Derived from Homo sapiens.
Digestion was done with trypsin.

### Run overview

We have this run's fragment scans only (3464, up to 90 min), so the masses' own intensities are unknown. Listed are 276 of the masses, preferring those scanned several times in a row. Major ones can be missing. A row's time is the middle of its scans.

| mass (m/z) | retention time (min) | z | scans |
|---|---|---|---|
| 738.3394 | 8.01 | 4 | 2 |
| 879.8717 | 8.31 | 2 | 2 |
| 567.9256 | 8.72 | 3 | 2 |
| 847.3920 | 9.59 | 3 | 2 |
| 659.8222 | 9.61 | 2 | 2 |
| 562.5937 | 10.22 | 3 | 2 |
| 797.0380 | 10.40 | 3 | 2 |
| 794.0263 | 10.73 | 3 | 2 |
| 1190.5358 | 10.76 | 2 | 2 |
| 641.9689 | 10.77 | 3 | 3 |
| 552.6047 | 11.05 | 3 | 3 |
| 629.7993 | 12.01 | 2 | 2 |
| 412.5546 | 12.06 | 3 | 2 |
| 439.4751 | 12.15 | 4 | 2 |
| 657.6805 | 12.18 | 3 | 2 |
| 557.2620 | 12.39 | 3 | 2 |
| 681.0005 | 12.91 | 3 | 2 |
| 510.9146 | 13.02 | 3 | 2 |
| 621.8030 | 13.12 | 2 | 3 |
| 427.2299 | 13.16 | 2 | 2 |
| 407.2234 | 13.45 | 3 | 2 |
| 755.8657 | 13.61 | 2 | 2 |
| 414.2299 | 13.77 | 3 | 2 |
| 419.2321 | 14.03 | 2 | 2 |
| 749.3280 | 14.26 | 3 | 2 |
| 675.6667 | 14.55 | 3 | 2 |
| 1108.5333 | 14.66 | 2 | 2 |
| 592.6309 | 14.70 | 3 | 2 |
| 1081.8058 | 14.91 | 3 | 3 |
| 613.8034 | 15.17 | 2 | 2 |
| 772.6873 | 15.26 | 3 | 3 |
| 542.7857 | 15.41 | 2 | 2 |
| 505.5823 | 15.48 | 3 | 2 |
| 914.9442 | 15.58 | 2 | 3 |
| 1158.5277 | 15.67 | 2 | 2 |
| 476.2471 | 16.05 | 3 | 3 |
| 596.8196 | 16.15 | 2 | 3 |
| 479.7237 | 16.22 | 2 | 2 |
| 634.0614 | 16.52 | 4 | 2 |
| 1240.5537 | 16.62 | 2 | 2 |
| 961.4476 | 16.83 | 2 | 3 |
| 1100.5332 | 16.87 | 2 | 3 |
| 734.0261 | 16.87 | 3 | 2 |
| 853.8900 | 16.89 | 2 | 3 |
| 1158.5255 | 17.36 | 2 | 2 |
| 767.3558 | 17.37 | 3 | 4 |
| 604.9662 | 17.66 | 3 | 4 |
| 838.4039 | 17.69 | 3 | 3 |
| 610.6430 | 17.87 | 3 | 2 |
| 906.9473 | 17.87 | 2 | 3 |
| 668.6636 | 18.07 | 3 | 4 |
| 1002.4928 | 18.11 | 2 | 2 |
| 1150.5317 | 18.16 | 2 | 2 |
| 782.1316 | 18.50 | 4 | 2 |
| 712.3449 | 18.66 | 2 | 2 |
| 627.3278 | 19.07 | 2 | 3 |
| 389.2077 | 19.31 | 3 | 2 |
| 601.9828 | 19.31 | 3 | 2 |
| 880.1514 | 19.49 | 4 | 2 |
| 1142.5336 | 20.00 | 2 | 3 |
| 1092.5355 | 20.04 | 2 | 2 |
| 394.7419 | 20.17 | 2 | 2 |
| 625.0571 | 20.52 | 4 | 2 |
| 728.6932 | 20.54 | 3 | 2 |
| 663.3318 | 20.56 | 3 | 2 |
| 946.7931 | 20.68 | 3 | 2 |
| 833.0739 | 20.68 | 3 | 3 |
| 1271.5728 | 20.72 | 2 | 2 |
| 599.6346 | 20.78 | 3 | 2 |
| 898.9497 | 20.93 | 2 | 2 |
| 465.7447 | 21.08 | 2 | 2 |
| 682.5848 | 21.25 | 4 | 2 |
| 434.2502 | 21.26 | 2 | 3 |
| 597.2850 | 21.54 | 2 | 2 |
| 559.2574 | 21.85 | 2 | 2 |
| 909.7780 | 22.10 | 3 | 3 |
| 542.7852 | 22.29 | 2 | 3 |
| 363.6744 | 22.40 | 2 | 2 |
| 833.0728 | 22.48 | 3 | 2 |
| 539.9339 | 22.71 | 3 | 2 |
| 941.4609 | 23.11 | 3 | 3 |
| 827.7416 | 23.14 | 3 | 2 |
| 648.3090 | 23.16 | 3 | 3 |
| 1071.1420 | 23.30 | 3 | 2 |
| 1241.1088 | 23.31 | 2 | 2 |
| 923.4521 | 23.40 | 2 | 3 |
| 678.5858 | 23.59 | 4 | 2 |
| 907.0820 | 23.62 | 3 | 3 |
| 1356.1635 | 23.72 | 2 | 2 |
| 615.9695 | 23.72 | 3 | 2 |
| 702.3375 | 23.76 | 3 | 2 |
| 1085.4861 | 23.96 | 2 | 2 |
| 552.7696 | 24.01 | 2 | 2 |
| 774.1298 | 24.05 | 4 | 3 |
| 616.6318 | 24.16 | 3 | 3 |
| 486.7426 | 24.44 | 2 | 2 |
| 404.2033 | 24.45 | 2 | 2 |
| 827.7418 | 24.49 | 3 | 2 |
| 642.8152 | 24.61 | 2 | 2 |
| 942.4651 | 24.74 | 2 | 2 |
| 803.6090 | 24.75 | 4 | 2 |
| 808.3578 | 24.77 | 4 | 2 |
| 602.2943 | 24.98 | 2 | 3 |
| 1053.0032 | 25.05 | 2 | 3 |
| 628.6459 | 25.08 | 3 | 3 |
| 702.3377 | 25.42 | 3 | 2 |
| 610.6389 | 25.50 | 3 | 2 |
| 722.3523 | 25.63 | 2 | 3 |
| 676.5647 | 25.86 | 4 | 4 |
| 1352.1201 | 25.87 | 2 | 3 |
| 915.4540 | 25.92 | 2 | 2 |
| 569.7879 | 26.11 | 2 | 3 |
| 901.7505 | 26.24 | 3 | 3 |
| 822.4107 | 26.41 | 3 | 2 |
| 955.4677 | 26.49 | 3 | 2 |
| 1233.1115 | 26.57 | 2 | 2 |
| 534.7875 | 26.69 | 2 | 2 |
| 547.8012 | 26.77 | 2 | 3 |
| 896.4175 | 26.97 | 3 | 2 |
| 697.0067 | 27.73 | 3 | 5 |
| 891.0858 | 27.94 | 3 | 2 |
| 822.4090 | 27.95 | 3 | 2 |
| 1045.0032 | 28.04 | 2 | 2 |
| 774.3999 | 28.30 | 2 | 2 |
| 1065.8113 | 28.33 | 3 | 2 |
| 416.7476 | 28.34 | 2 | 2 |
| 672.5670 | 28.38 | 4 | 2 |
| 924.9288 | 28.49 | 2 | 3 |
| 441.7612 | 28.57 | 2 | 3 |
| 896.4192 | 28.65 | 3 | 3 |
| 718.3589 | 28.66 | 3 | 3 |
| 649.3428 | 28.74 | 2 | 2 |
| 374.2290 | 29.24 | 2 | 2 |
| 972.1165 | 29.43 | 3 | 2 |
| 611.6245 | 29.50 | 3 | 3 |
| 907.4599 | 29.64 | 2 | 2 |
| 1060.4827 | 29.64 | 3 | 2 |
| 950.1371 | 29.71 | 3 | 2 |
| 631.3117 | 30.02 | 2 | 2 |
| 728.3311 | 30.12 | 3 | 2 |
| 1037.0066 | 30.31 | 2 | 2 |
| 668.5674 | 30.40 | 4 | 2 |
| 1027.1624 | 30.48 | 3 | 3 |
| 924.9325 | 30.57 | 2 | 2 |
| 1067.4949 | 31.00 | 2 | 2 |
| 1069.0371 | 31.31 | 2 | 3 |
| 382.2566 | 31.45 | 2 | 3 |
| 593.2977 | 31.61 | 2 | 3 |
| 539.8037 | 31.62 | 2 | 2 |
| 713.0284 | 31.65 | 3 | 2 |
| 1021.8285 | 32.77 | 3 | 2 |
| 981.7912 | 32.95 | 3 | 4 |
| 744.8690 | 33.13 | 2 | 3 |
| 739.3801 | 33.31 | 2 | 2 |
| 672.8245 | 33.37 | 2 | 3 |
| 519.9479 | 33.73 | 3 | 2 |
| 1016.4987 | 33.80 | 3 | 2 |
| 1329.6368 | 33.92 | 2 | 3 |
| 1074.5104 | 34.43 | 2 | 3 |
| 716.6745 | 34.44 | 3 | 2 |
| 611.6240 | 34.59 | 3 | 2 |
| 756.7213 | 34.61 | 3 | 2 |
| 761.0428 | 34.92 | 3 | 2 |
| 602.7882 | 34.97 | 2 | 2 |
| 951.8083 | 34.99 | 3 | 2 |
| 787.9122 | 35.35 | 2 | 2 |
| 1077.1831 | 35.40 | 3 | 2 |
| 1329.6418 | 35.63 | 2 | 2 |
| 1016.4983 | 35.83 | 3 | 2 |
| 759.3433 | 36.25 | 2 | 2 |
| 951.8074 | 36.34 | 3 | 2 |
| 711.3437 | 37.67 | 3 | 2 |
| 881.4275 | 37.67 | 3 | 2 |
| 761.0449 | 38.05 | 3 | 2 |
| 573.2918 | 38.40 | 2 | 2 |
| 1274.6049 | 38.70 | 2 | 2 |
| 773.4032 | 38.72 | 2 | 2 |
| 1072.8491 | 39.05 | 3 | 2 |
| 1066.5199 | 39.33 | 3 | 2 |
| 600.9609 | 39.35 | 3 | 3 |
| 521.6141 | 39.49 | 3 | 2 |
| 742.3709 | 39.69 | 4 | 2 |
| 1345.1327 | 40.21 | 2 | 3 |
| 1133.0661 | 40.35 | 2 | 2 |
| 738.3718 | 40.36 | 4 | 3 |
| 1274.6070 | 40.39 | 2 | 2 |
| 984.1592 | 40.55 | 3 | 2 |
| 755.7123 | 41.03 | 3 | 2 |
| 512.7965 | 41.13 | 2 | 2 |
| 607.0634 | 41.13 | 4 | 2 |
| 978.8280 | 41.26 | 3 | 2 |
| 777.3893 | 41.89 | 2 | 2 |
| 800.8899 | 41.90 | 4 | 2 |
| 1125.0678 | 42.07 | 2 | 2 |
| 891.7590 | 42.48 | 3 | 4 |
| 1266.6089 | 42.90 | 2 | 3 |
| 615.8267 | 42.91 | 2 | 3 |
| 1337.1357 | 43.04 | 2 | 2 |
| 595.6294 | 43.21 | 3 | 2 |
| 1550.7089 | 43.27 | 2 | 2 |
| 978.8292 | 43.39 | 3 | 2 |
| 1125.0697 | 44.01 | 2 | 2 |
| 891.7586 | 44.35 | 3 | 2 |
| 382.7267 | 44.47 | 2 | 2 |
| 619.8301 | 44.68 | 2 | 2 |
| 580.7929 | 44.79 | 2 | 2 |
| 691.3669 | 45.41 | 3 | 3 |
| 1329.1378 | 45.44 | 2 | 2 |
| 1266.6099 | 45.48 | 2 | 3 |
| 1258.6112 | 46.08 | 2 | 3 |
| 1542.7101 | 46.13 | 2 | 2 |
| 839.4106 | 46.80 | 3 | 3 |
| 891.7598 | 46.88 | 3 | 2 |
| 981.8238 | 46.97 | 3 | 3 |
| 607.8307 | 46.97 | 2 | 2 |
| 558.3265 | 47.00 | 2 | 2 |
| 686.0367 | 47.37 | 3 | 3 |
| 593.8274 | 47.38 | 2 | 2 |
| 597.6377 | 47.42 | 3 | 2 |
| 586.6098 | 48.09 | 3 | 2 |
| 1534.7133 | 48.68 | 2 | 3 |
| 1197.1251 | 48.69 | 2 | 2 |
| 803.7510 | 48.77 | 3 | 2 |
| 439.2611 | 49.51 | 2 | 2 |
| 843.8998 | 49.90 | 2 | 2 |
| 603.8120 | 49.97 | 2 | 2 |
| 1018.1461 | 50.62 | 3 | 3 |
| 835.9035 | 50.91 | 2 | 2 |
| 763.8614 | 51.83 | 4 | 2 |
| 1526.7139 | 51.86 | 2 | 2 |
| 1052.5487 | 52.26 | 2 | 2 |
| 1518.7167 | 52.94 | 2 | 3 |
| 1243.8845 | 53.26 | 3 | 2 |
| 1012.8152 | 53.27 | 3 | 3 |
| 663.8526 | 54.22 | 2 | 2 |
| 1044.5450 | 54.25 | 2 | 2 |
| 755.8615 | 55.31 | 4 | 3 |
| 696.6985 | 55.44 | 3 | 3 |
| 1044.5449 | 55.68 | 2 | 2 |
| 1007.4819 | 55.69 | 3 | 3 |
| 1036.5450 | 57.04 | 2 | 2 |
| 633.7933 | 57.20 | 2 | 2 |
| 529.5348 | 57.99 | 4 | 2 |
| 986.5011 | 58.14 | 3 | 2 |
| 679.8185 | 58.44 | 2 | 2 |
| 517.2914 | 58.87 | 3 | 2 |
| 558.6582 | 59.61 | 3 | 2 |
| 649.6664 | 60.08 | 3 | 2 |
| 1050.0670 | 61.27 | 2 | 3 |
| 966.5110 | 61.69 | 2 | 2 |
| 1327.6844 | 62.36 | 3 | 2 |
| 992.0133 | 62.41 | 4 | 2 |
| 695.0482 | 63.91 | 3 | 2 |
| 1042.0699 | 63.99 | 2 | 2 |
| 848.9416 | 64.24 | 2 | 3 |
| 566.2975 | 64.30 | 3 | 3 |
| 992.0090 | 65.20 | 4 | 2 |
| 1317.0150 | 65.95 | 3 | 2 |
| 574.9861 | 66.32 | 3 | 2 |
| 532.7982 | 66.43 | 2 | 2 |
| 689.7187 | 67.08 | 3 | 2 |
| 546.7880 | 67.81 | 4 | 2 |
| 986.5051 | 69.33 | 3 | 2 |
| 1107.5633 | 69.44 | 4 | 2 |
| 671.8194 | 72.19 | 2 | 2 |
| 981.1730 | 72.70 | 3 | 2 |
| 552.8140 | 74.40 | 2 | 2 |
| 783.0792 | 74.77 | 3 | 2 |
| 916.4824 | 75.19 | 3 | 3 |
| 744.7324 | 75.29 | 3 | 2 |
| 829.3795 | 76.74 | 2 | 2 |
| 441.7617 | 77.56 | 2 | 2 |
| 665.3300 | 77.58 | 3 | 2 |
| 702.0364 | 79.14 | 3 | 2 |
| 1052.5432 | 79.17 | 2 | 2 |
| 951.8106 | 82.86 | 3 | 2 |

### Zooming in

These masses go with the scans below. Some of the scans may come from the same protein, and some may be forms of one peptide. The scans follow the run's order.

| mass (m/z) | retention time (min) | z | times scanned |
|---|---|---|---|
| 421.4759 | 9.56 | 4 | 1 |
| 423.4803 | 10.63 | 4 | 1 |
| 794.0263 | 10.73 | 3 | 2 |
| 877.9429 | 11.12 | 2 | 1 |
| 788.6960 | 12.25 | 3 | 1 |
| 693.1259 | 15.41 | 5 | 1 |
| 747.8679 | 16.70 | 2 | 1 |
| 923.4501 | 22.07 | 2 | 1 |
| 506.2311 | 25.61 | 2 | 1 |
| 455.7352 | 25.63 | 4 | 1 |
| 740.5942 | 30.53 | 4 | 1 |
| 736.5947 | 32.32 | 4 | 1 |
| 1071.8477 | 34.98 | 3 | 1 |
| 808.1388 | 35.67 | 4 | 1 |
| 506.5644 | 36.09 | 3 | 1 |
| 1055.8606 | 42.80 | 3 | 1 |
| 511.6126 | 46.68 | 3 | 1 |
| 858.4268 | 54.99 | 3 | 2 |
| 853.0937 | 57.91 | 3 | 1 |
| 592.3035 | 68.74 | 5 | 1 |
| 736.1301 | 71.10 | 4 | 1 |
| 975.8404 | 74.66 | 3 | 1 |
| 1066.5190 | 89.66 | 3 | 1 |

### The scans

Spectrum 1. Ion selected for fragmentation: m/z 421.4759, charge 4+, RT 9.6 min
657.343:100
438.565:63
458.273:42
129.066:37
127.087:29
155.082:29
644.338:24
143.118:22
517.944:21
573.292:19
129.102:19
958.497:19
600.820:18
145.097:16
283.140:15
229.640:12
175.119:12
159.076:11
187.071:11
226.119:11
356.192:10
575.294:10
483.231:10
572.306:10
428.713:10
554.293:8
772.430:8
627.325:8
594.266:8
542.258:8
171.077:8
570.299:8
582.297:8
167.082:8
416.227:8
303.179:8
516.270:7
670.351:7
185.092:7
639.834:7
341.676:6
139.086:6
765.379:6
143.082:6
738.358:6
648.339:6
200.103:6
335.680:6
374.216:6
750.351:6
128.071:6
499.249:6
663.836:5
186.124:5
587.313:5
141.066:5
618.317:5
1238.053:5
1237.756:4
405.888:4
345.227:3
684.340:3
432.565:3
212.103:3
Peak identities:
- 657.343: y13++
- 438.565: y13+++
- 458.273: y4+
- 129.066: b2+
- 644.338: y6+
- 958.497: y9+
- 600.820: y12++
- 229.640: y4++
- 175.119: y1+
- 159.076: internal-GE-CO
- 187.071: internal-GE
- 356.192: internal-P(+15.99)GGK
- 572.306: y11++
- 772.430: y7+
- 542.258: internal-P(+15.99)GGKGE
- 171.077: internal-P(+15.99)G
- 143.082: internal-AA
- 648.339: y13-H2O++
- 200.103: b3+
- 186.124: internal-GK
- 587.313: y5+
- 345.227: y3+
Best candidate: GAAGIP(+15.99)GGKGEKGEP(+15.99)GLR
Confidence: fairly confident
From: Collagen alpha-2(I) chain (COL1A2, P08123)

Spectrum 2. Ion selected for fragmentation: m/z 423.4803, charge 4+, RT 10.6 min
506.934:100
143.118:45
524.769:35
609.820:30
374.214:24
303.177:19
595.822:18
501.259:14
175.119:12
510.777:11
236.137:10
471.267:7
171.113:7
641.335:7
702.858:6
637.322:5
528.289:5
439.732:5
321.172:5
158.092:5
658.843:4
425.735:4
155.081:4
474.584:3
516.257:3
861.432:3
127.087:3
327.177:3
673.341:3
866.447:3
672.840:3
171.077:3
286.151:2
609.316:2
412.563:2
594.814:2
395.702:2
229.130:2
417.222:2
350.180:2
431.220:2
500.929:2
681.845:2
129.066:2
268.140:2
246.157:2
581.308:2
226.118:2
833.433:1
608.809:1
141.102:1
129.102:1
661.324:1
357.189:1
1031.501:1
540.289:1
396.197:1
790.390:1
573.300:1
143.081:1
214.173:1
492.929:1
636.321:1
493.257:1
Peak identities:
- 143.118: a2+
- 374.214: y4+
- 303.177: y3+
- 175.119: y1+
- 236.137: y5++
- 471.267: y5+
- 171.113: b2+
- 641.335: y7+
- 528.289: y6+
- 321.172: y7++
- 158.092: y1-NH3+
- 286.151: y3-NH3+
- 229.130: y2-NH3+
- 246.157: y2+
- 226.118: internal-GPA
- 357.189: y4-NH3+
Best candidate: GLPGERGRVGAP(+15.99)GPAGAR
Confidence: tentative
From: Collagen alpha-2(I) chain (COL1A2, P08123), if the peptide is right

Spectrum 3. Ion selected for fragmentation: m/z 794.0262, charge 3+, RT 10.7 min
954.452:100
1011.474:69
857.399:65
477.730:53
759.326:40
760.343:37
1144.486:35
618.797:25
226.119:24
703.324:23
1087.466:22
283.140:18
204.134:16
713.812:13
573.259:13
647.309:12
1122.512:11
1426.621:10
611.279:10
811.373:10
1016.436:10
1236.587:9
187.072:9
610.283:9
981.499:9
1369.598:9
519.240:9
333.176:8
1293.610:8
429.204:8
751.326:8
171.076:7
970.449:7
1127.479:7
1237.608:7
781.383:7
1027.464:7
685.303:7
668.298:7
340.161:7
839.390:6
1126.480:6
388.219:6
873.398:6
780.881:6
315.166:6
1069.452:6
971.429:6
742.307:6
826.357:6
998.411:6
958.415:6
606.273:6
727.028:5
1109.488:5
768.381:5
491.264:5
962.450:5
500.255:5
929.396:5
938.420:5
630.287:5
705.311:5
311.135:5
Peak identities:
- 954.452: y10+
- 1011.474: y11+
- 857.399: y9+
- 477.730: y10++
- 759.326: b8+
- 760.343: y8+
- 1144.486: b13+
- 618.797: y13++
- 226.119: internal-PQ
- 703.324: y7+
- 1087.466: b12+
- 283.140: internal-GPQ
- 204.134: y2+
- 713.812: b16++
- 573.259: b6+
- 647.309: y14++
- 1122.512: y12-NH3+
- 1426.621: b16+
- 811.373: y18++
- 1016.436: b11+
- 1236.587: y13+
- 187.072: b2+
- 610.283: y13-NH3++
- 1369.598: b15+
- 519.240: y5+
- 333.176: y3+
- 1293.610: y14+
- 429.204: y9++
- 171.076: internal-P(+15.99)G
- 1127.479: b13-H2O+ isotope
- 685.303: b15++
- 340.161: internal-GPQG
- 1126.480: b13-H2O+
- 315.166: y3-H2O+
- 1069.452: b12-H2O+
- 742.307: b8-NH3+
- 998.411: b11-H2O+
- 606.273: y6+
- 929.396: b10+
- 630.287: b7+
Best candidate: GESGNKGEP(+15.99)GSAGPQGPPGPSGEEGK
Confidence: leaning
From: Collagen alpha-2(I) chain (COL1A2, P08123), if the peptide is right

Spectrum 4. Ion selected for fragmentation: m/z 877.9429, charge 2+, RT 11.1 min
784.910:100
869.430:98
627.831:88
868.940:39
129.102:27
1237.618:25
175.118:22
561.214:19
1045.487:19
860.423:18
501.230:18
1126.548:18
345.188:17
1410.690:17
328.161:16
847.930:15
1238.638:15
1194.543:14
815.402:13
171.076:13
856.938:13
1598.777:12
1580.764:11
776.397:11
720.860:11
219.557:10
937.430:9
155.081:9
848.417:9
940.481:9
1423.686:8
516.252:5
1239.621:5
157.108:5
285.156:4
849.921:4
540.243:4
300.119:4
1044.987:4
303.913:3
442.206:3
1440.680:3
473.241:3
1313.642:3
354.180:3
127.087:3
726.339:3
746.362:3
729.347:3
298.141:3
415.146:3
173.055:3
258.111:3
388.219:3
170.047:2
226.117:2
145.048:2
Peak identities:
- 784.910: y15++
- 869.430: parent-NH3++
- 627.831: y12++
- 868.940: parent-H2O++
- 1237.618: y12-NH3+
- 175.118: y1+
- 501.230: b5+
- 1126.548: b11+
- 345.188: y3+
- 1410.690: b14+
- 328.161: y3-NH3+
- 815.402: y8+
- 171.076: internal-P(+15.99)G
- 1580.764: b16+
- 776.397: y15-NH3++
- 720.860: y14++
- 940.481: b9+
- 1423.686: y14-NH3+
- 516.252: y5+
- 1239.621: b12+
- 157.108: y1-H2O+
- 285.156: internal-IGN
- 300.119: internal-GEP(+15.99)
- 442.206: y4-NH3+
- 354.180: b4-H2O+
- 298.141: b3-NH3+
Best candidate: GEKGEP(+15.99)GLRGEIGNP(+15.99)GR
Confidence: leaning
From: Collagen alpha-2(I) chain (COL1A2, P08123), if the peptide is right

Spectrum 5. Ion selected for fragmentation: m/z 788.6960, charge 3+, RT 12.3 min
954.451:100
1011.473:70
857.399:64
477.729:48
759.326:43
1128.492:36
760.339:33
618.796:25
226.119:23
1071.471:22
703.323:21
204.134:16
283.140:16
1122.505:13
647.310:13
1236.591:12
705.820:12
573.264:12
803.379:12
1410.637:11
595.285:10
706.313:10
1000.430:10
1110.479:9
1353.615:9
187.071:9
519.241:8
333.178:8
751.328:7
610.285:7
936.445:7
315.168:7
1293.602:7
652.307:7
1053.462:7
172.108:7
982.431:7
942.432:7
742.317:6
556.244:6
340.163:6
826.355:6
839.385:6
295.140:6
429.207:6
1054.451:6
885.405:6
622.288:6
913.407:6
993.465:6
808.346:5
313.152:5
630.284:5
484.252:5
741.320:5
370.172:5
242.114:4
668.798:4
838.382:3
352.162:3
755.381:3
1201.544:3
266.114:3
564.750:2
Peak identities:
- 954.451: y10+
- 1011.473: y11+
- 857.399: y9+
- 477.729: y10++
- 759.326: b8+
- 1128.492: b13+
- 760.339: y8+
- 618.796: y13++
- 226.119: internal-PQ
- 1071.471: b12+
- 703.323: y7+
- 204.134: y2+
- 283.140: internal-GPQ
- 1122.505: y12-NH3+
- 647.310: y14++
- 1236.591: y13+
- 705.820: b16++
- 573.264: b6+
- 803.379: y18++
- 1410.637: b16+
- 1000.430: b11+
- 1110.479: b13-H2O+
- 1353.615: b15+
- 187.071: b2+
- 519.241: y5+
- 333.178: y3+
- 610.285: y13-NH3++
- 936.445: y10-H2O+
- 315.168: y3-H2O+
- 1293.602: y14+
- 1053.462: b12-H2O+
- 982.431: b11-H2O+
- 340.163: internal-GPQG
- 839.385: y9-H2O+
- 429.207: y9++
- 1054.451: b12-NH3+
- 885.405: a10+
- 913.407: b10+
- 993.465: y11-H2O+
- 313.152: internal-PGSA
- 630.284: b7+
- 741.320: b8-H2O+
- 370.172: internal-PGSAG
- 242.114: internal-PGS
- 668.798: b15-NH3++
- 352.162: y7++
- 564.750: b13++
Best candidate: GESGNKGEPGSAGPQGPPGPSGEEGK
Confidence: confident
From: Collagen alpha-2(I) chain (COL1A2, P08123)

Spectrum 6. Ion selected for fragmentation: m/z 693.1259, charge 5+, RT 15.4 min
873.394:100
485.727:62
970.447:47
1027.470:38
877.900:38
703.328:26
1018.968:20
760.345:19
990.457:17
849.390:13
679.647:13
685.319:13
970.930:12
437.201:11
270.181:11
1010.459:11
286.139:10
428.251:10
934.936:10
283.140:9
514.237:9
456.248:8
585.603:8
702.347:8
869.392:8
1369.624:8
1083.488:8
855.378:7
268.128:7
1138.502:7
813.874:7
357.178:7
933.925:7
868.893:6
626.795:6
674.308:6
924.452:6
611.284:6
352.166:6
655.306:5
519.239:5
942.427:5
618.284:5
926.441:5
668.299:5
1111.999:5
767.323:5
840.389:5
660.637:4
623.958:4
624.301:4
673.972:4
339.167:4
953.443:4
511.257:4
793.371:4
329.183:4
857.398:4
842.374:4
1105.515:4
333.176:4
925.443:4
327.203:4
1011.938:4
Peak identities:
- 873.394: y9+
- 485.727: y10++
- 970.447: y10+
- 1027.470: y11+
- 703.328: y7+
- 760.345: y8+
- 685.319: y7-H2O+
- 437.201: y9++
- 270.181: b3+
- 286.139: internal-VGE
- 428.251: a5+
- 283.140: internal-GPQ
- 514.237: y11++
- 456.248: b5+
- 855.378: y9-H2O+
- 268.128: internal-P(+15.99)GP
- 1138.502: y12-NH3+
- 626.795: y13++
- 352.166: y7++
- 655.306: y14++
- 519.239: y5+
- 618.284: y13-NH3++
- 339.167: internal-P(+15.99)GPA
- 1105.515: b25++
- 333.176: y3+
- 327.203: b4+
Best candidate: GLVGEP(+15.99)GPAGSKGESGNKGEP(+15.99)GSAGPQGPP(+15.99)GPSGEEGK
Confidence: doubtful
Could also be: GLVGEP(+15.99)GP(+15.99)AGSKGESGNKGEPGSAGPQGPP(+15.99)GPSGEEGK, doubtful
The fragments leave the site open.
From: Collagen alpha-2(I) chain (COL1A2, P08123), if the peptide is right

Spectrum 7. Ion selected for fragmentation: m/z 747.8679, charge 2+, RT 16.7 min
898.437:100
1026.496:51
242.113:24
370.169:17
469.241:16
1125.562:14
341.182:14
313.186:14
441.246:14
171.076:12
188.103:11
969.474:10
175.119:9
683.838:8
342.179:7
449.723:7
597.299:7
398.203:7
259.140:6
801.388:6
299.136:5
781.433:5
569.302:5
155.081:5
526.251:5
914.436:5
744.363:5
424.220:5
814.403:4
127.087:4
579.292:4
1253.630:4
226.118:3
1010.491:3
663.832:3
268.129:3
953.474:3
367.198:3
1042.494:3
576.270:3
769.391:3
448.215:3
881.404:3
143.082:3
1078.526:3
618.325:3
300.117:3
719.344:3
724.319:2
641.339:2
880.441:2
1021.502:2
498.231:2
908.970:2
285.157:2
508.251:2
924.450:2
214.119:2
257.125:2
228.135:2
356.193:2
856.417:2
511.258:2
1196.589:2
Peak identities:
- 898.437: y10+
- 1026.496: y12+
- 242.113: b3+
- 370.169: b5+
- 469.241: b6+
- 1125.562: y13+
- 341.182: internal-P(+15.99)GAV
- 441.246: a6+
- 171.076: internal-P(+15.99)G
- 969.474: y11+
- 175.119: y1+
- 683.838: y16++
- 342.179: a5+
- 449.723: y10++
- 597.299: b8+
- 398.203: internal-P(+15.99)GAVG
- 801.388: y9+
- 299.136: b4+
- 569.302: a8+
- 155.081: internal-PG
- 744.363: y8+
- 127.087: internal-PG-CO
- 579.292: b8-H2O+
- 1253.630: y15+
- 226.118: internal-GAP
- 576.270: y6+
- 448.215: y4+
- 881.404: y10-NH3+
- 143.082: internal-P(+15.99)G-CO
- 285.157: internal-GAVG
- 508.251: b7-H2O+
- 214.119: a3+
- 228.135: internal-GAV
Best candidate: GAP(+15.99)GAVGAPGPAGATGDR
Confidence: fairly confident
From: Collagen alpha-2(I) chain (COL1A2, P08123)

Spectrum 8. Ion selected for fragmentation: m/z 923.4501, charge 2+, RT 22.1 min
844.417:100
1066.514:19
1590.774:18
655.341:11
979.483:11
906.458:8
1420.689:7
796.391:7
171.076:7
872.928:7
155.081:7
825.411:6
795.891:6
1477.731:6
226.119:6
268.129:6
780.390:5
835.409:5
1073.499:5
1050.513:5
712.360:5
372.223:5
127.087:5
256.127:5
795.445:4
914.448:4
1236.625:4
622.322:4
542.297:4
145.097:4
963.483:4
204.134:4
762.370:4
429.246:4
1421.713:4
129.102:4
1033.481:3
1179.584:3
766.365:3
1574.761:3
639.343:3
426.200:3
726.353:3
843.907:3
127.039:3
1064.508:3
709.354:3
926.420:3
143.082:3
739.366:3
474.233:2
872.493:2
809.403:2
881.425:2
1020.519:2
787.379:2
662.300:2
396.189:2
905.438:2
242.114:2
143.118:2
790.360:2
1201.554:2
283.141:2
Peak identities:
- 844.417: y19++
- 1066.514: y12+
- 1590.774: y18+
- 655.341: y7+
- 979.483: y11+
- 796.391: y18++ isotope
- 171.076: internal-P(+15.99)G
- 872.928: y20++
- 155.081: internal-GP
- 825.411: y9+
- 795.891: y18++
- 1477.731: y17+
- 226.119: internal-GPA
- 268.129: internal-GPP(+15.99)
- 780.390: b9+
- 835.409: y19-H2O++
- 712.360: y8+
- 372.223: y4+
- 127.087: internal-GP-CO
- 256.127: b3+
- 914.448: parent-H2O++
- 1236.625: y14+
- 542.297: y6+
- 204.134: y2+
- 762.370: b9-H2O+
- 429.246: y5+
- 129.102: y1-H2O+
- 426.200: b5+
- 143.082: internal-P(+15.99)G-CO
- 739.366: y17++
- 787.379: y18-NH3++
- 396.189: internal-P(+15.99)GPAG
- 905.438: y10-NH3+
- 242.114: internal-GPS
- 283.141: internal-GPAG
Best candidate: TGPP(+15.99)GPSGISGPP(+15.99)GP(+15.99)P(+15.99)GPAGK
Confidence: leaning
From: Collagen alpha-2(I) chain (COL1A2, P08123), if the peptide is right

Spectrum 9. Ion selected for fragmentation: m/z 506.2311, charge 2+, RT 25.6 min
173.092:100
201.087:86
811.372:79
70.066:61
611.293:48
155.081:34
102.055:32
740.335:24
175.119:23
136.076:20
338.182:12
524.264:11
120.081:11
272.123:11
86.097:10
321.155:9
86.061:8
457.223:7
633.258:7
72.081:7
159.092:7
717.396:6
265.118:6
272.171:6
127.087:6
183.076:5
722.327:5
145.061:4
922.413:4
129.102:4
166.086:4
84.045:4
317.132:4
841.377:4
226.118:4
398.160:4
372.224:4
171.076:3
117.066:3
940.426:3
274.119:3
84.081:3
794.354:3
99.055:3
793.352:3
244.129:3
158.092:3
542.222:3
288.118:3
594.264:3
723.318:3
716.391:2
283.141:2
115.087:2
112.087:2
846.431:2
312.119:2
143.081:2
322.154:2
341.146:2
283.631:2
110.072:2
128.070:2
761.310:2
Peak identities:
- 173.092: a2+
- 201.087: b2+
- 811.372: y6+
- 611.293: y4+
- 102.055: immonium E
- 740.335: y5+
- 175.119: y1+
- 136.076: immonium Y
- 338.182: y2+
- 524.264: y3+
- 272.123: b3+
- 321.155: y2-NH3+
- 159.092: immonium W
- 183.076: b2-H2O+
- 722.327: y5-H2O+
- 84.045: immonium E-H2O
- 274.119: internal-SW
- 244.129: a3+
- 158.092: y1-NH3+
- 288.118: internal-AES
- 594.264: y4-NH3+
- 112.087: immonium R-NH3
Best candidate: AEAESWYR
Confidence: confident
From: Keratin, type II cuticular Hb3 (KRT83, P78385) (or a close relative)

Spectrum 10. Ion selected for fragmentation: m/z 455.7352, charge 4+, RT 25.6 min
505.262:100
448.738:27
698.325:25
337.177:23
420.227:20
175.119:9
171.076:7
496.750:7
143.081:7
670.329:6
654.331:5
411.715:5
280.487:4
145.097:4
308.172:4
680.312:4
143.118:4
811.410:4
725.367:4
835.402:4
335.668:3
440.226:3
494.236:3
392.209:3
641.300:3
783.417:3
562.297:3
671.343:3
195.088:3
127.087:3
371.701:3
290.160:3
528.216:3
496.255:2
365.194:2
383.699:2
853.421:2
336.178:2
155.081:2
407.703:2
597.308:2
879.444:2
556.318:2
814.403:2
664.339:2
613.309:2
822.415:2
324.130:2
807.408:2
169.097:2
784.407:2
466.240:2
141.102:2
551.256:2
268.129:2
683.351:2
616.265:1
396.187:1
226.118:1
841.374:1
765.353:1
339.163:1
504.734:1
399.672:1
Peak identities:
- 505.262: y10++
- 448.738: y9++
- 698.325: b7+
- 337.177: y10+++
- 420.227: y8++
- 175.119: y1+
- 171.076: internal-P(+15.99)G
- 496.750: y10-NH3++
- 143.081: internal-P(+15.99)G-CO
- 670.329: a7+
- 654.331: y6-NH3+
- 411.715: y8-NH3++
- 280.487: y8+++
- 308.172: b3+
- 680.312: b7-H2O+
- 143.118: a2+
- 811.410: b8+
- 725.367: y7-NH3+
- 440.226: y9-NH3++
- 494.236: b5+
- 641.300: b6+
- 783.417: a8+
- 195.088: internal-HG
- 127.087: internal-GP-CO
- 371.701: y7++
- 290.160: b3-H2O+
- 496.255: y10-H2O++
- 365.194: b4+
- 155.081: internal-GP
- 597.308: y5-NH3+
- 879.444: y9-NH3+
- 814.403: b17-H2O++
- 613.309: a6+
- 822.415: y8-NH3+
- 324.130: internal-HGE
- 169.097: internal-PA
- 466.240: a5+
- 141.102: internal-PA-CO
- 268.129: internal-P(+15.99)GP
- 396.187: internal-P(+15.99)GPAG
- 226.118: internal-GPA
- 339.163: internal-P(+15.99)GPA
Best candidate: GLHGEFGLP(+15.99)GPAGPRGER
Confidence: fairly confident
From: Collagen alpha-2(I) chain (COL1A2, P08123)

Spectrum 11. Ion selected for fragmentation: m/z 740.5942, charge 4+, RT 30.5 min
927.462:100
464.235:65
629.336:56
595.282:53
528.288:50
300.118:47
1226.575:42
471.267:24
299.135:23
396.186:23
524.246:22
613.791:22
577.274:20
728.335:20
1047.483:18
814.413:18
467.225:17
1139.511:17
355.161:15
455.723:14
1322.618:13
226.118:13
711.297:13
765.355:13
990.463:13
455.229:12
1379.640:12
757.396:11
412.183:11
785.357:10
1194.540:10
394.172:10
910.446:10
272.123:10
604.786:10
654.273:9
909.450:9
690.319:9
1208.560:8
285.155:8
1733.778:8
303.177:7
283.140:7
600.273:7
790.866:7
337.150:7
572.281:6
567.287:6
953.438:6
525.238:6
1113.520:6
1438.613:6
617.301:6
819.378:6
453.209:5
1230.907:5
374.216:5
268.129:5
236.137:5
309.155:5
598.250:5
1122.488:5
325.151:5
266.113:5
Peak identities:
- 927.462: y10+
- 464.235: y10++
- 629.336: y7+
- 595.282: b8+
- 528.288: y6+
- 300.118: internal-GEP(+15.99)
- 1226.575: y13+
- 471.267: y5+
- 299.135: internal-P(+15.99)GQ
- 396.186: b5+
- 524.246: b7+
- 613.791: y13++
- 577.274: b8-H2O+
- 1047.483: b13+
- 814.413: y9+
- 467.225: b6+
- 355.161: internal-PAGE
- 455.723: y10-NH3++
- 1322.618: b15+
- 226.118: internal-PQ
- 765.355: b10+
- 990.463: b12+
- 455.229: y10-H2O++
- 1379.640: b16+
- 757.396: y8+
- 910.446: y10-H2O+ isotope
- 604.786: y13-H2O++
- 909.450: y10-H2O+
- 690.319: b9-H2O+
- 1208.560: y13-H2O+
- 1733.778: b20+
- 303.177: y3+
- 283.140: internal-GPQ
- 600.273: internal-P(+15.99)GPQGF
- 790.866: y17++
- 567.287: a8+
- 1113.520: y12+
- 819.378: y18++
- 453.209: internal-P(+15.99)GPQG
- 374.216: y4+
- 268.129: b3+
- 236.137: y5++
- 598.250: internal-P(+15.99)GEP(+15.99)GQ
- 325.151: b4+
Best candidate: GPP(+15.99)GAAGAP(+15.99)GPQGFQGPAGEP(+15.99)GEP(+15.99)GQTGPAGAR
Confidence: leaning
From: Collagen alpha-2(I) chain (COL1A2, P08123), if the peptide is right

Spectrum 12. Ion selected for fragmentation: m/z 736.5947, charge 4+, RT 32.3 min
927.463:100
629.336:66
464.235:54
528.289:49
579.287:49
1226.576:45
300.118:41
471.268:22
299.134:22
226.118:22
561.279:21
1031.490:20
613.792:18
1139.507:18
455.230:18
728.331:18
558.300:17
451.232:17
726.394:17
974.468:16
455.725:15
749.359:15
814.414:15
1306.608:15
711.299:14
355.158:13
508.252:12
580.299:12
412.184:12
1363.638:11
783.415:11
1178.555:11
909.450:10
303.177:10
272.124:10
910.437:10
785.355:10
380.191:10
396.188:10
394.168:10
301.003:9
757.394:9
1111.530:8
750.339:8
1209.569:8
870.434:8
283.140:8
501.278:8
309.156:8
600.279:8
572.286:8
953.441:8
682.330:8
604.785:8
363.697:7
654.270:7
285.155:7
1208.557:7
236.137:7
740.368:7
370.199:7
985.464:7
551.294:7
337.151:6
Peak identities:
- 927.463: y10+
- 629.336: y7+
- 464.235: y10++
- 528.289: y6+
- 579.287: b8+
- 1226.576: y13+
- 300.118: internal-GEP(+15.99)
- 471.268: y5+
- 299.134: internal-P(+15.99)GQ
- 226.118: internal-PQ
- 561.279: b8-H2O+
- 1031.490: b13+
- 613.792: y13++
- 455.230: y10-H2O++
- 451.232: b6+
- 974.468: b12+
- 455.725: y10-NH3++
- 749.359: b10+
- 814.414: y9+
- 1306.608: b15+
- 355.158: internal-PAGE
- 508.252: b7+
- 1363.638: b16+
- 1178.555: b14+
- 909.450: y10-H2O+
- 303.177: y3+
- 910.437: y10-NH3+
- 380.191: b5+
- 396.188: internal-P(+15.99)GPQ
- 757.394: y8+
- 1209.569: y13-H2O+ isotope
- 283.140: internal-GPQ
- 309.156: b4+
- 600.279: internal-P(+15.99)GPQGF
- 604.785: y13-H2O++
- 1208.557: y13-H2O+
- 236.137: y5++
- 740.368: y8-NH3+
- 370.199: y8-H2O++
- 551.294: a8+
Best candidate: GPPGAAGAP(+15.99)GPQGFQGPAGEP(+15.99)GEP(+15.99)GQTGPAGAR
Confidence: leaning
From: Collagen alpha-2(I) chain (COL1A2, P08123), if the peptide is right

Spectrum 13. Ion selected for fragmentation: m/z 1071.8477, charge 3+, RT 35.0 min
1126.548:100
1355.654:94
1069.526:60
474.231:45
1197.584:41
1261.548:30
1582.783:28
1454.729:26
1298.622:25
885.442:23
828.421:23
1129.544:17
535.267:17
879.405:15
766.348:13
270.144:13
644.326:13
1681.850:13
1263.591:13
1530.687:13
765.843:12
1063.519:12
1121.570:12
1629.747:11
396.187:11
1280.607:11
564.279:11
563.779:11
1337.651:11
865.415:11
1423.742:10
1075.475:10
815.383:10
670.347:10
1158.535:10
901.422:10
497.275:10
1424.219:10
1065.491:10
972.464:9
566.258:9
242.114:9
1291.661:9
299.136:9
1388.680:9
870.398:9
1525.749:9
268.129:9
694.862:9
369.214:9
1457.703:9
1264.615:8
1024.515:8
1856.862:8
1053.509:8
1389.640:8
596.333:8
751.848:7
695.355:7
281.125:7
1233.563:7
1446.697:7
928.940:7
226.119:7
Peak identities:
- 1126.548: y12+
- 1355.654: y15+
- 1069.526: y11+
- 474.231: y4+
- 1197.584: y13+
- 1582.783: y18+
- 1454.729: y16+
- 1298.622: y14+
- 885.442: y9+
- 828.421: y8+
- 535.267: y11++
- 270.144: internal-P(+15.99)GV
- 1681.850: y19+
- 396.187: b5+
- 564.279: y12++ isotope
- 563.779: y12++
- 1337.651: y15-H2O+
- 497.275: internal-P(+15.99)GVVGA
- 566.258: b7+
- 242.114: b3+
- 299.136: b4+
- 1525.749: y17+
- 268.129: internal-GPP(+15.99)
- 369.214: internal-P(+15.99)GVV
- 281.125: b4-H2O+
- 1446.697: b34-H2O++
- 226.119: internal-AGP
Best candidate: GPSGPP(+15.99)GPDGNKGEP(+15.99)GVVGAVGTAGPSGPSGLP(+15.99)GER
Confidence: tentative
Could also be: GPSGPP(+15.99)GP(+15.99)DGNKGEPGVVGAVGTAGPSGPSGLP(+15.99)GER, doubtful
The fragments leave the site open.
From: Collagen alpha-2(I) chain (COL1A2, P08123), if the peptide is right

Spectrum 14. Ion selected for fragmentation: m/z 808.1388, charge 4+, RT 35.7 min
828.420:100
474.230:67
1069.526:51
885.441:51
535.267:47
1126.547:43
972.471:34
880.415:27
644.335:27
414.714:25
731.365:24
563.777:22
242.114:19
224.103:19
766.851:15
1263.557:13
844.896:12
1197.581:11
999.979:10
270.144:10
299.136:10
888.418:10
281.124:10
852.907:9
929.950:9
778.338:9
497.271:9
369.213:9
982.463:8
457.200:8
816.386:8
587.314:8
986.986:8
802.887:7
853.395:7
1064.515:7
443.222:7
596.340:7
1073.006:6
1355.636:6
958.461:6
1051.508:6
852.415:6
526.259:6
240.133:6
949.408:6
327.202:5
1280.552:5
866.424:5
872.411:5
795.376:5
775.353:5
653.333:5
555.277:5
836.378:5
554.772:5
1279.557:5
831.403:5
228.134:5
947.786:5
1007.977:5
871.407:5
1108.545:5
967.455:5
Peak identities:
- 828.420: y8+
- 474.230: y4+
- 1069.526: y11+
- 885.441: y9+
- 535.267: y11++
- 1126.547: y12+
- 972.471: y10+
- 644.335: y6+
- 414.714: y8++
- 731.365: y7+
- 563.777: y12++
- 242.114: b3+
- 224.103: b3-H2O+
- 1197.581: y13+
- 270.144: internal-P(+15.99)GV
- 299.136: b4+
- 888.418: b20++
- 281.124: b4-H2O+
- 497.271: internal-P(+15.99)GVVGA
- 369.213: internal-P(+15.99)GVV
- 457.200: y4-NH3+
- 587.314: y5+
- 443.222: y9++
- 1051.508: y11-H2O+
- 526.259: y11-H2O++
- 327.202: internal-VVGA
- 1280.552: b14+ isotope
- 555.277: y12-H2O++ isotope
- 554.772: y12-H2O++
- 1279.557: b14+
- 228.134: internal-VGA
- 1007.977: b23-H2O++
- 1108.545: y12-H2O+
Best candidate: GPSGPP(+15.99)GP(+15.99)DGNKGEP(+15.99)GVVGAVGTAGPSGPSGLP(+15.99)GER
Confidence: doubtful
Could also be: GPSGP(+15.99)P(+15.99)GPDGNKGEP(+15.99)GVVGAVGTAGPSGPSGLP(+15.99)GER, doubtful
The fragments leave the site open.
From: Collagen alpha-2(I) chain (COL1A2, P08123), if the peptide is right

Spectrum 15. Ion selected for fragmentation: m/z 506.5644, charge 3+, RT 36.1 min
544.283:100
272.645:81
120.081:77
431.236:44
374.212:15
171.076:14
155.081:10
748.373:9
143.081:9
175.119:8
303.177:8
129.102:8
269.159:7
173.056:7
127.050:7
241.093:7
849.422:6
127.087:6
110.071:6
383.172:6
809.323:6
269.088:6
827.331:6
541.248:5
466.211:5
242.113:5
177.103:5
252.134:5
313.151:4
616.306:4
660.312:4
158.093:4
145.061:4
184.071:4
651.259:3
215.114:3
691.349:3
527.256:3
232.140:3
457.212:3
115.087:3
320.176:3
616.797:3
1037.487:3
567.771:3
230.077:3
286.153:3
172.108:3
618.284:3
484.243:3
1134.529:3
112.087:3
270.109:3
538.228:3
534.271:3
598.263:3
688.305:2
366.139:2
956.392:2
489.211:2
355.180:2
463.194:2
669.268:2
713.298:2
Peak identities:
- 544.283: y6+
- 272.645: y6++
- 120.081: immonium F
- 431.236: y5+
- 374.212: y4+
- 171.076: internal-P(+15.99)G
- 155.081: internal-GP
- 748.373: y8+
- 143.081: internal-AA
- 175.119: y1+
- 303.177: y3+
- 173.056: b2+
- 849.422: y9+
- 127.087: internal-GP-CO
- 383.172: internal-PPGM
- 809.323: b10-H2O+
- 269.088: b4-H2O+
- 827.331: b10+
- 242.113: internal-P(+15.99)GA
- 252.134: internal-GPP
- 313.151: internal-P(+15.99)GAA
- 158.093: y1-NH3+
- 145.061: a2+
- 651.259: b8-H2O+
- 215.114: y2-NH3+
- 691.349: y7+
- 527.256: y6-NH3+
- 232.140: y2+
- 115.087: internal-AA-CO
- 1037.487: y11+
- 567.771: y12++
- 230.077: b3+
- 286.153: y3-NH3+
- 1134.529: y12+
- 112.087: immonium R-NH3
- 538.228: b7+
- 366.139: b5-H2O+
- 956.392: b11-H2O+
- 463.194: b6-H2O+
- 669.268: b8+
Best candidate: GDGGPPGMTGFP(+15.99)GAAGR
Confidence: confident
From: Collagen alpha-2(I) chain (COL1A2, P08123)

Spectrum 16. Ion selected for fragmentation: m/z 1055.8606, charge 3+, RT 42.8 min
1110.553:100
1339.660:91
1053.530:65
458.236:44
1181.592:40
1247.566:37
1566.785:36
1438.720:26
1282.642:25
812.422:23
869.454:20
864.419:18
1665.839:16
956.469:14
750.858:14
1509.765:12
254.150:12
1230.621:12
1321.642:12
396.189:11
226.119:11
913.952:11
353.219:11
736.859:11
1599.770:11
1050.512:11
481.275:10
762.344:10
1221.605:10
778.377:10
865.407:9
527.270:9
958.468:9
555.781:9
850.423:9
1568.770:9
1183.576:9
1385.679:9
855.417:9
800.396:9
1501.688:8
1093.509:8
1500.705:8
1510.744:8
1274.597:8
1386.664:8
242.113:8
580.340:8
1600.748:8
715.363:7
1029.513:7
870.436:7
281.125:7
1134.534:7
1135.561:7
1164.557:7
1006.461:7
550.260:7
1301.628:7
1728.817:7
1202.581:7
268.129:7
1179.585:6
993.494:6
Peak identities:
- 1110.553: y12+
- 1339.660: y15+
- 1053.530: y11+
- 458.236: y4+
- 1181.592: y13+
- 1247.566: b14+
- 1566.785: y18+
- 1438.720: y16+
- 1282.642: y14+
- 812.422: y8+
- 869.454: y9+
- 864.419: b20++
- 1665.839: y19+
- 956.469: y10+
- 750.858: b17++
- 1509.765: y17+
- 254.150: internal-PGV
- 1321.642: y15-H2O+
- 396.189: b5+
- 226.119: internal-AGP
- 913.952: b21++
- 353.219: internal-PGVV
- 1599.770: b18+
- 481.275: internal-PGVVGA
- 762.344: b9+
- 527.270: y11++
- 555.781: y12++
- 1385.679: y31++
- 855.417: b20-H2O++
- 800.396: b18++
- 1093.509: y12-NH3+
- 1500.705: b17+
- 242.113: b3+
- 715.363: y7+
- 281.125: b4-H2O+
- 1164.557: y13-NH3+
- 550.260: b7+
Best candidate: GPSGPPGPDGNKGEPGVVGAVGTAGPSGPSGLPGER
Confidence: confident
From: Collagen alpha-2(I) chain (COL1A2, P08123)

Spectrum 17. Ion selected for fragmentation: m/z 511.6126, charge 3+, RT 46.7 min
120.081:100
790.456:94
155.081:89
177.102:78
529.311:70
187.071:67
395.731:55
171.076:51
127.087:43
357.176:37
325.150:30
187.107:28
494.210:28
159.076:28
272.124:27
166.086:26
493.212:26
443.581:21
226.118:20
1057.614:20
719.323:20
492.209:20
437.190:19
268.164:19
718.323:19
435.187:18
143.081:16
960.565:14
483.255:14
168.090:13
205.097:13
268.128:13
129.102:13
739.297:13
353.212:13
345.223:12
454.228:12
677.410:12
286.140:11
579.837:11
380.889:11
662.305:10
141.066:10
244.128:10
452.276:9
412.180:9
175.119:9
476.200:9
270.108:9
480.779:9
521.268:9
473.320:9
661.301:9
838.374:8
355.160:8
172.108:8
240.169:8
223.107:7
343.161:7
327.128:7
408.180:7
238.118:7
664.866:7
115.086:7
Peak identities:
- 120.081: immonium F
- 790.456: y7+
- 177.102: a2+
- 529.311: y10++
- 395.731: y7++
- 272.124: internal-P(+15.99)GT
- 443.581: y13+++
- 1057.614: y10+
- 268.164: internal-PGL
- 960.565: y9+
- 205.097: b2+
- 345.223: y3+
- 677.410: y6+
- 579.837: y11++
- 452.276: y8++
- 175.119: y1+
- 480.779: y9++
- 473.320: y4+
- 664.866: y13++
Best candidate: GFP(+15.99)GTPGLP(+15.99)GFKGIR
Confidence: leaning
From: Collagen alpha-2(I) chain (COL1A2, P08123), if the peptide is right

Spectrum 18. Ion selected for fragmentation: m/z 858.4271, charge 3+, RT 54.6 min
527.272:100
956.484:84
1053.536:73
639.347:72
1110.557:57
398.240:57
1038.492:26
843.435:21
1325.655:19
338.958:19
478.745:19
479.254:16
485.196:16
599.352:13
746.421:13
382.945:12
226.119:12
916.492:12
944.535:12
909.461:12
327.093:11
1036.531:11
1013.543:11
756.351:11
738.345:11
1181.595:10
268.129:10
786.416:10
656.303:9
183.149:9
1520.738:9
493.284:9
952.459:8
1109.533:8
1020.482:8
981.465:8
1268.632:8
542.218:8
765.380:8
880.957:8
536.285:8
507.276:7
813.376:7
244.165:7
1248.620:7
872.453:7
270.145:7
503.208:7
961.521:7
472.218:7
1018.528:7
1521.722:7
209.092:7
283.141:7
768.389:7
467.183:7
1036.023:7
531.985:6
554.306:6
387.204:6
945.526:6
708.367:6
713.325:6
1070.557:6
Peak identities:
- 527.272: y11++
- 956.484: y10+
- 1053.536: y11+
- 639.347: y7+
- 1110.557: y12+
- 398.240: y4+
- 1038.492: b13+
- 843.435: y9+
- 1325.655: y15+
- 478.745: y10++
- 485.196: b6-H2O+
- 226.119: internal-GPA
- 909.461: y21++
- 1036.531: y24++ isotope
- 756.351: b9+
- 738.345: b9-H2O+
- 1181.595: y13+
- 268.129: internal-GPP(+15.99)
- 786.416: y8+
- 1520.738: b19+
- 1020.482: b13-H2O+
- 981.465: b12+
- 1268.632: y14+
- 542.218: b7-H2O+
- 880.957: y20++
- 813.376: b10+
- 244.165: y2+
- 1248.620: b15+
- 503.208: b6+
- 283.141: internal-GPAG
- 768.389: y17++
- 1036.023: y24++
Best candidate: GSDGSVGPVGPAGPIGSAGPP(+15.99)GFP(+15.99)GAPGPK
Confidence: leaning
From: Collagen alpha-2(I) chain (COL1A2, P08123), if the peptide is right

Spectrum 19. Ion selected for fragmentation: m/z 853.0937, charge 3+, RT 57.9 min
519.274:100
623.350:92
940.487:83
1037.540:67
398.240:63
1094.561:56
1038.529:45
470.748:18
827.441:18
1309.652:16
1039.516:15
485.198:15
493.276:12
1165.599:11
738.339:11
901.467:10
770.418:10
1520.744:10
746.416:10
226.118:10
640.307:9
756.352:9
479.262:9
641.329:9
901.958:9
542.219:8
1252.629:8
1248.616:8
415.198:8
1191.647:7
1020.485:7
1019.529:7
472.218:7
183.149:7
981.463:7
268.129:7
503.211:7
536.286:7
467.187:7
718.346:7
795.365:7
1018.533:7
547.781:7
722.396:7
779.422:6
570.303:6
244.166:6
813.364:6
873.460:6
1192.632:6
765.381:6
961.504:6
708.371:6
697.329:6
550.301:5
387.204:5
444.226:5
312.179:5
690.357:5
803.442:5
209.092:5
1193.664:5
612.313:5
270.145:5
Peak identities:
- 519.274: y11++
- 623.350: y7+
- 940.487: y10+
- 1037.540: y11+
- 398.240: y4+
- 1094.561: y12+
- 470.748: y10++
- 827.441: y9+
- 1309.652: y15+
- 485.198: b6-H2O+
- 493.276: internal-PAGPIG
- 1165.599: y13+
- 738.339: b9-H2O+
- 901.467: y21++
- 770.418: y8+
- 1520.744: b19+
- 226.118: internal-GPA
- 756.352: b9+
- 479.262: internal-PVGPAG
- 542.219: b7-H2O+
- 1252.629: y14+
- 1248.616: b15+
- 415.198: internal-PP(+15.99)GF
- 1019.529: y24-NH3++
- 472.218: internal-P(+15.99)GFPG
- 981.463: b12+
- 268.129: internal-GPP(+15.99)
- 503.211: b6+
- 795.365: b10-H2O+
- 547.781: y12++
- 244.166: y2+
- 312.179: y7++
Best candidate: GSDGSVGPVGPAGPIGSAGPP(+15.99)GFPGAPGPK
Confidence: fairly confident
From: Collagen alpha-2(I) chain (COL1A2, P08123)

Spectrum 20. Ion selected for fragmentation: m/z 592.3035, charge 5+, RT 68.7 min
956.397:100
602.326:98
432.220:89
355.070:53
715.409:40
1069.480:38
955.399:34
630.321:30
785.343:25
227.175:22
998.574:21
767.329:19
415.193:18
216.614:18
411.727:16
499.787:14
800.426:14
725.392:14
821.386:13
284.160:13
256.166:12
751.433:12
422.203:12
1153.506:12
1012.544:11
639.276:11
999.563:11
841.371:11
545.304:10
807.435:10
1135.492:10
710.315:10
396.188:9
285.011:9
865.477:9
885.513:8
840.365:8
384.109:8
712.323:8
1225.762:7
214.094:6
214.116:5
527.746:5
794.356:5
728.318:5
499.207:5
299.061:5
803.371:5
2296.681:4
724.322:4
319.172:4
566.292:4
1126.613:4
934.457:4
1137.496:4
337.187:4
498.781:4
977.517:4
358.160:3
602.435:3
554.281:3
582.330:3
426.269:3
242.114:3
Peak identities:
- 602.326: y6+
- 432.220: y4+
- 715.409: y7+
- 785.343: b10+
- 227.175: internal-LL
- 998.574: y10+
- 767.329: b10-H2O+
- 415.193: y4-NH3+
- 216.614: y4++
- 499.787: y10++
- 284.160: internal-P(+15.99)GI
- 1153.506: b14+
- 639.276: b8-H2O+
- 545.304: y5+
- 1135.492: b14-H2O+
- 710.315: b9-H2O+
- 396.188: internal-P(+15.99)GPQ
- 885.513: y9+
- 214.116: a3+
- 728.318: b9+
- 499.207: b6+
- 319.172: y3+
- 566.292: internal-P(+15.99)GPQGL
- 1126.613: y12+
- 242.114: b3+
Best candidate: GPSGEAGTAGPP(+15.99)GTP(+15.99)GPQGLLGAP(+15.99)GILGLP(+15.99)GSR
Confidence: doubtful
From: Collagen alpha-2(I) chain (COL1A2, P08123), if the peptide is right

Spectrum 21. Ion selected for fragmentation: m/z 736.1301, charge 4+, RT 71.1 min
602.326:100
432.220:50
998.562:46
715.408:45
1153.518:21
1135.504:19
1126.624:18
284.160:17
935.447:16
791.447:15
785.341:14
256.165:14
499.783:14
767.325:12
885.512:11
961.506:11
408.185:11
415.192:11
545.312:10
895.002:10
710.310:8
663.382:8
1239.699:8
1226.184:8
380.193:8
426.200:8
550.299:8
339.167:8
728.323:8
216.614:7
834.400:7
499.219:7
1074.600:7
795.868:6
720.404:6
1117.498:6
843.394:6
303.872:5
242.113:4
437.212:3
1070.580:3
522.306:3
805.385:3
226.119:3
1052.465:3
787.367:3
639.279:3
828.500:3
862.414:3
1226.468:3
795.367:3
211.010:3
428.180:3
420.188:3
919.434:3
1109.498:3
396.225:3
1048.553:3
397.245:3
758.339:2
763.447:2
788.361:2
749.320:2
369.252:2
Peak identities:
- 602.326: y6+
- 432.220: y4+
- 998.562: y10+
- 715.408: y7+
- 1153.518: b14+
- 1135.504: b14-H2O+
- 1126.624: y12+
- 284.160: internal-P(+15.99)GI
- 785.341: b10+
- 499.783: y10++
- 767.325: b10-H2O+
- 885.512: y9+
- 415.192: y4-NH3+
- 545.312: y5+
- 895.002: y19++
- 710.310: b9-H2O+
- 1239.699: y13+
- 380.193: internal-PGPQ
- 426.200: internal-P(+15.99)GTPG
- 550.299: internal-PGPQGL
- 339.167: internal-AGPP(+15.99)
- 728.323: b9+
- 216.614: y4++
- 499.219: b6+
- 242.113: b3+
- 437.212: internal-PGPQG
- 1070.580: y23-NH3++
- 226.119: internal-PQ
- 1052.465: b13+
- 639.279: b8-H2O+
- 828.500: y8+
- 428.180: b5+
- 396.225: internal-PQGL
- 397.245: internal-P(+15.99)GIL
Best candidate: GPSGEAGTAGPP(+15.99)GTPGPQGLLGAP(+15.99)GILGLP(+15.99)GSR
Confidence: leaning
From: Collagen alpha-2(I) chain (COL1A2, P08123), if the peptide is right

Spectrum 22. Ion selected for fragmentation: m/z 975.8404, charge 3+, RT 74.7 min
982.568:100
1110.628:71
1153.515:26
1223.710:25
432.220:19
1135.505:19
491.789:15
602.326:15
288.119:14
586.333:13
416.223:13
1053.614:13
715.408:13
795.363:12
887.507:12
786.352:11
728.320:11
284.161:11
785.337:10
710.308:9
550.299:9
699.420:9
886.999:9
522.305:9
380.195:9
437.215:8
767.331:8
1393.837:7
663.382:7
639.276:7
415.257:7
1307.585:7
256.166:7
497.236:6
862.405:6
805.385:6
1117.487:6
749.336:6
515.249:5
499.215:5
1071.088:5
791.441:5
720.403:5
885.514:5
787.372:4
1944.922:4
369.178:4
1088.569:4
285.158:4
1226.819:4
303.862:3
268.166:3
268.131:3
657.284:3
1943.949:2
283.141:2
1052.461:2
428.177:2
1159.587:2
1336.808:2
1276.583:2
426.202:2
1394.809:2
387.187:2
Peak identities:
- 982.568: y10+
- 1110.628: y12+
- 1153.515: b14+
- 1223.710: y13+
- 432.220: y4+
- 1135.505: b14-H2O+
- 491.789: y10++
- 602.326: y6+
- 1053.614: y11+
- 715.408: y7+
- 887.507: y19++ isotope
- 728.320: b9+
- 284.161: internal-GLP(+15.99)
- 785.337: b10+
- 710.308: b9-H2O+
- 550.299: internal-PGPQGL
- 886.999: y19++
- 380.195: internal-PGPQ
- 437.215: internal-PGPQG
- 767.331: b10-H2O+
- 639.276: b8-H2O+
- 1307.585: b16+
- 499.215: b6+
- 1071.088: y23++
- 885.514: y9+
- 369.178: internal-PP(+15.99)GT
- 268.166: internal-PGI
- 268.131: internal-GPP(+15.99)
- 657.284: b8+
- 1943.949: b23+
- 283.141: internal-GPQ
- 1052.461: b13+
- 428.177: b5+
- 1336.808: y14+
- 426.202: internal-P(+15.99)GTPG
Best candidate: GPSGEAGTAGPP(+15.99)GTPGPQGLLGAPGILGLP(+15.99)GSR
Confidence: leaning
From: Collagen alpha-2(I) chain (COL1A2, P08123), if the peptide is right

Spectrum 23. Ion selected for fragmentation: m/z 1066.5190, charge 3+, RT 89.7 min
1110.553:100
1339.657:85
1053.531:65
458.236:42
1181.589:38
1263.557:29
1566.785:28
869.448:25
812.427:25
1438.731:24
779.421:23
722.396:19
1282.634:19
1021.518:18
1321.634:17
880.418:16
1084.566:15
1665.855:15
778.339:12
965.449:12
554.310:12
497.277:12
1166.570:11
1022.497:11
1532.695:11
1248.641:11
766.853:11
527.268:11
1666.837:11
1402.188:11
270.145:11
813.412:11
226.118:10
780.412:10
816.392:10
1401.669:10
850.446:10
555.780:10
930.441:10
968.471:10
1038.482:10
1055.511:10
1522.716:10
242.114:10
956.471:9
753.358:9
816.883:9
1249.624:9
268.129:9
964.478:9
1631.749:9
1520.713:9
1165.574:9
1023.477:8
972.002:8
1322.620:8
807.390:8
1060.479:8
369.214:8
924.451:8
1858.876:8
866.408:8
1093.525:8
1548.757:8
Peak identities:
- 1110.553: y12+
- 1339.657: y15+
- 1053.531: y11+
- 458.236: y4+
- 1181.589: y13+
- 1263.557: b14+
- 1566.785: y18+
- 869.448: y9+
- 812.427: y8+
- 1438.731: y16+
- 1282.634: y14+
- 1321.634: y15-H2O+
- 880.418: b20++
- 1665.855: y19+
- 778.339: b9+
- 1532.695: b17+
- 766.853: b17++
- 527.268: y11++
- 270.145: internal-P(+15.99)GV
- 226.118: internal-AGP
- 816.392: b18++
- 1401.669: y31++
- 555.780: y12++
- 242.114: b3+
- 956.471: y10+
- 268.129: internal-GPP(+15.99)
- 1631.749: b18+
- 1322.620: y15-NH3+
- 807.390: b18-H2O++
- 1060.479: b12-NH3+
- 369.214: internal-P(+15.99)GVV
- 1858.876: b21+
- 1093.525: y12-NH3+
- 1548.757: y18-H2O+
Best candidate: GPSGPP(+15.99)GPDGNKGEP(+15.99)GVVGAVGTAGPSGPSGLPGER
Confidence: doubtful
From: Collagen alpha-2(I) chain (COL1A2, P08123), if the peptide is right

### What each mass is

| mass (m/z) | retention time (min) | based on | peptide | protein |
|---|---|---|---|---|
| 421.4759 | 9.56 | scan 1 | GAAGIP(+15.99)GGKGEKGEP(+15.99)GLR | COL1A2 |
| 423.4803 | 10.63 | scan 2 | GLPGERGRVGAP(+15.99)GPAGAR (only a guess) | COL1A2, if the peptide is right |
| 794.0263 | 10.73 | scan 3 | GESGNKGEP(+15.99)GSAGPQGPPGPSGEEGK (uncertain) | COL1A2, if the peptide is right |
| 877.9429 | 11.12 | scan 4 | GEKGEP(+15.99)GLRGEIGNP(+15.99)GR (uncertain) | COL1A2, if the peptide is right |
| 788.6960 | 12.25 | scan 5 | GESGNKGEPGSAGPQGPPGPSGEEGK | COL1A2 |
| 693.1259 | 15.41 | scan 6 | GLVGEP(+15.99)GPAGSKGESGNKGEP(+15.99)GSAGPQGPP(+15.99)GPSGEEGK (only a guess) | COL1A2, if the peptide is right |
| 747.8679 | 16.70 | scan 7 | GAP(+15.99)GAVGAPGPAGATGDR | COL1A2 |
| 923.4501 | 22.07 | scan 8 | TGPP(+15.99)GPSGISGPP(+15.99)GP(+15.99)P(+15.99)GPAGK (uncertain) | COL1A2, if the peptide is right |
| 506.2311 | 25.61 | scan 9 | AEAESWYR | KRT83 (or a close relative) |
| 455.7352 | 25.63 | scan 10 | GLHGEFGLP(+15.99)GPAGPRGER | COL1A2 |
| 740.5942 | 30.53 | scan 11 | GPP(+15.99)GAAGAP(+15.99)GPQGFQGPAGEP(+15.99)GEP(+15.99)GQTGPAGAR (uncertain) | COL1A2, if the peptide is right |
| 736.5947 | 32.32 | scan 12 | GPPGAAGAP(+15.99)GPQGFQGPAGEP(+15.99)GEP(+15.99)GQTGPAGAR (uncertain) | COL1A2, if the peptide is right |
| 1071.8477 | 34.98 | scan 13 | GPSGPP(+15.99)GPDGNKGEP(+15.99)GVVGAVGTAGPSGPSGLP(+15.99)GER (only a guess) | COL1A2, if the peptide is right |
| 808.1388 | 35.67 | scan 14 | GPSGPP(+15.99)GP(+15.99)DGNKGEP(+15.99)GVVGAVGTAGPSGPSGLP(+15.99)GER (only a guess) | COL1A2, if the peptide is right |
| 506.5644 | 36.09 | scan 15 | GDGGPPGMTGFP(+15.99)GAAGR | COL1A2 |
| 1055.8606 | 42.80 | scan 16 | GPSGPPGPDGNKGEPGVVGAVGTAGPSGPSGLPGER | COL1A2 |
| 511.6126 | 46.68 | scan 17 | GFP(+15.99)GTPGLP(+15.99)GFKGIR (uncertain) | COL1A2, if the peptide is right |
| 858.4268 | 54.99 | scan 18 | GSDGSVGPVGPAGPIGSAGPP(+15.99)GFP(+15.99)GAPGPK (uncertain) | COL1A2, if the peptide is right |
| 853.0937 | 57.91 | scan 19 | GSDGSVGPVGPAGPIGSAGPP(+15.99)GFPGAPGPK | COL1A2 |
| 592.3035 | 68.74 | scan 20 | GPSGEAGTAGPP(+15.99)GTP(+15.99)GPQGLLGAP(+15.99)GILGLP(+15.99)GSR (only a guess) | COL1A2, if the peptide is right |
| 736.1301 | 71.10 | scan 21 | GPSGEAGTAGPP(+15.99)GTPGPQGLLGAP(+15.99)GILGLP(+15.99)GSR (uncertain) | COL1A2, if the peptide is right |
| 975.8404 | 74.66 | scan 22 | GPSGEAGTAGPP(+15.99)GTPGPQGLLGAPGILGLP(+15.99)GSR (uncertain) | COL1A2, if the peptide is right |
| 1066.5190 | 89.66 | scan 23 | GPSGPP(+15.99)GPDGNKGEP(+15.99)GVVGAVGTAGPSGPSGLPGER (only a guess) | COL1A2, if the peptide is right |

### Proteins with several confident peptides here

- Scans 1, 5, 7, 10, 15, 16 and 19: 7 peptides of Collagen alpha-2(I) chain (COL1A2, P08123). These scans cover residues 235-264, 355-380, 574-591, 610-663, 676-693 and 778-794 of its 1366 residues. Scans 2, 3, 4, 6, 8, 11, 12, 13, 14, 17, 18, 20, 21, 22 and 23 may belong here too.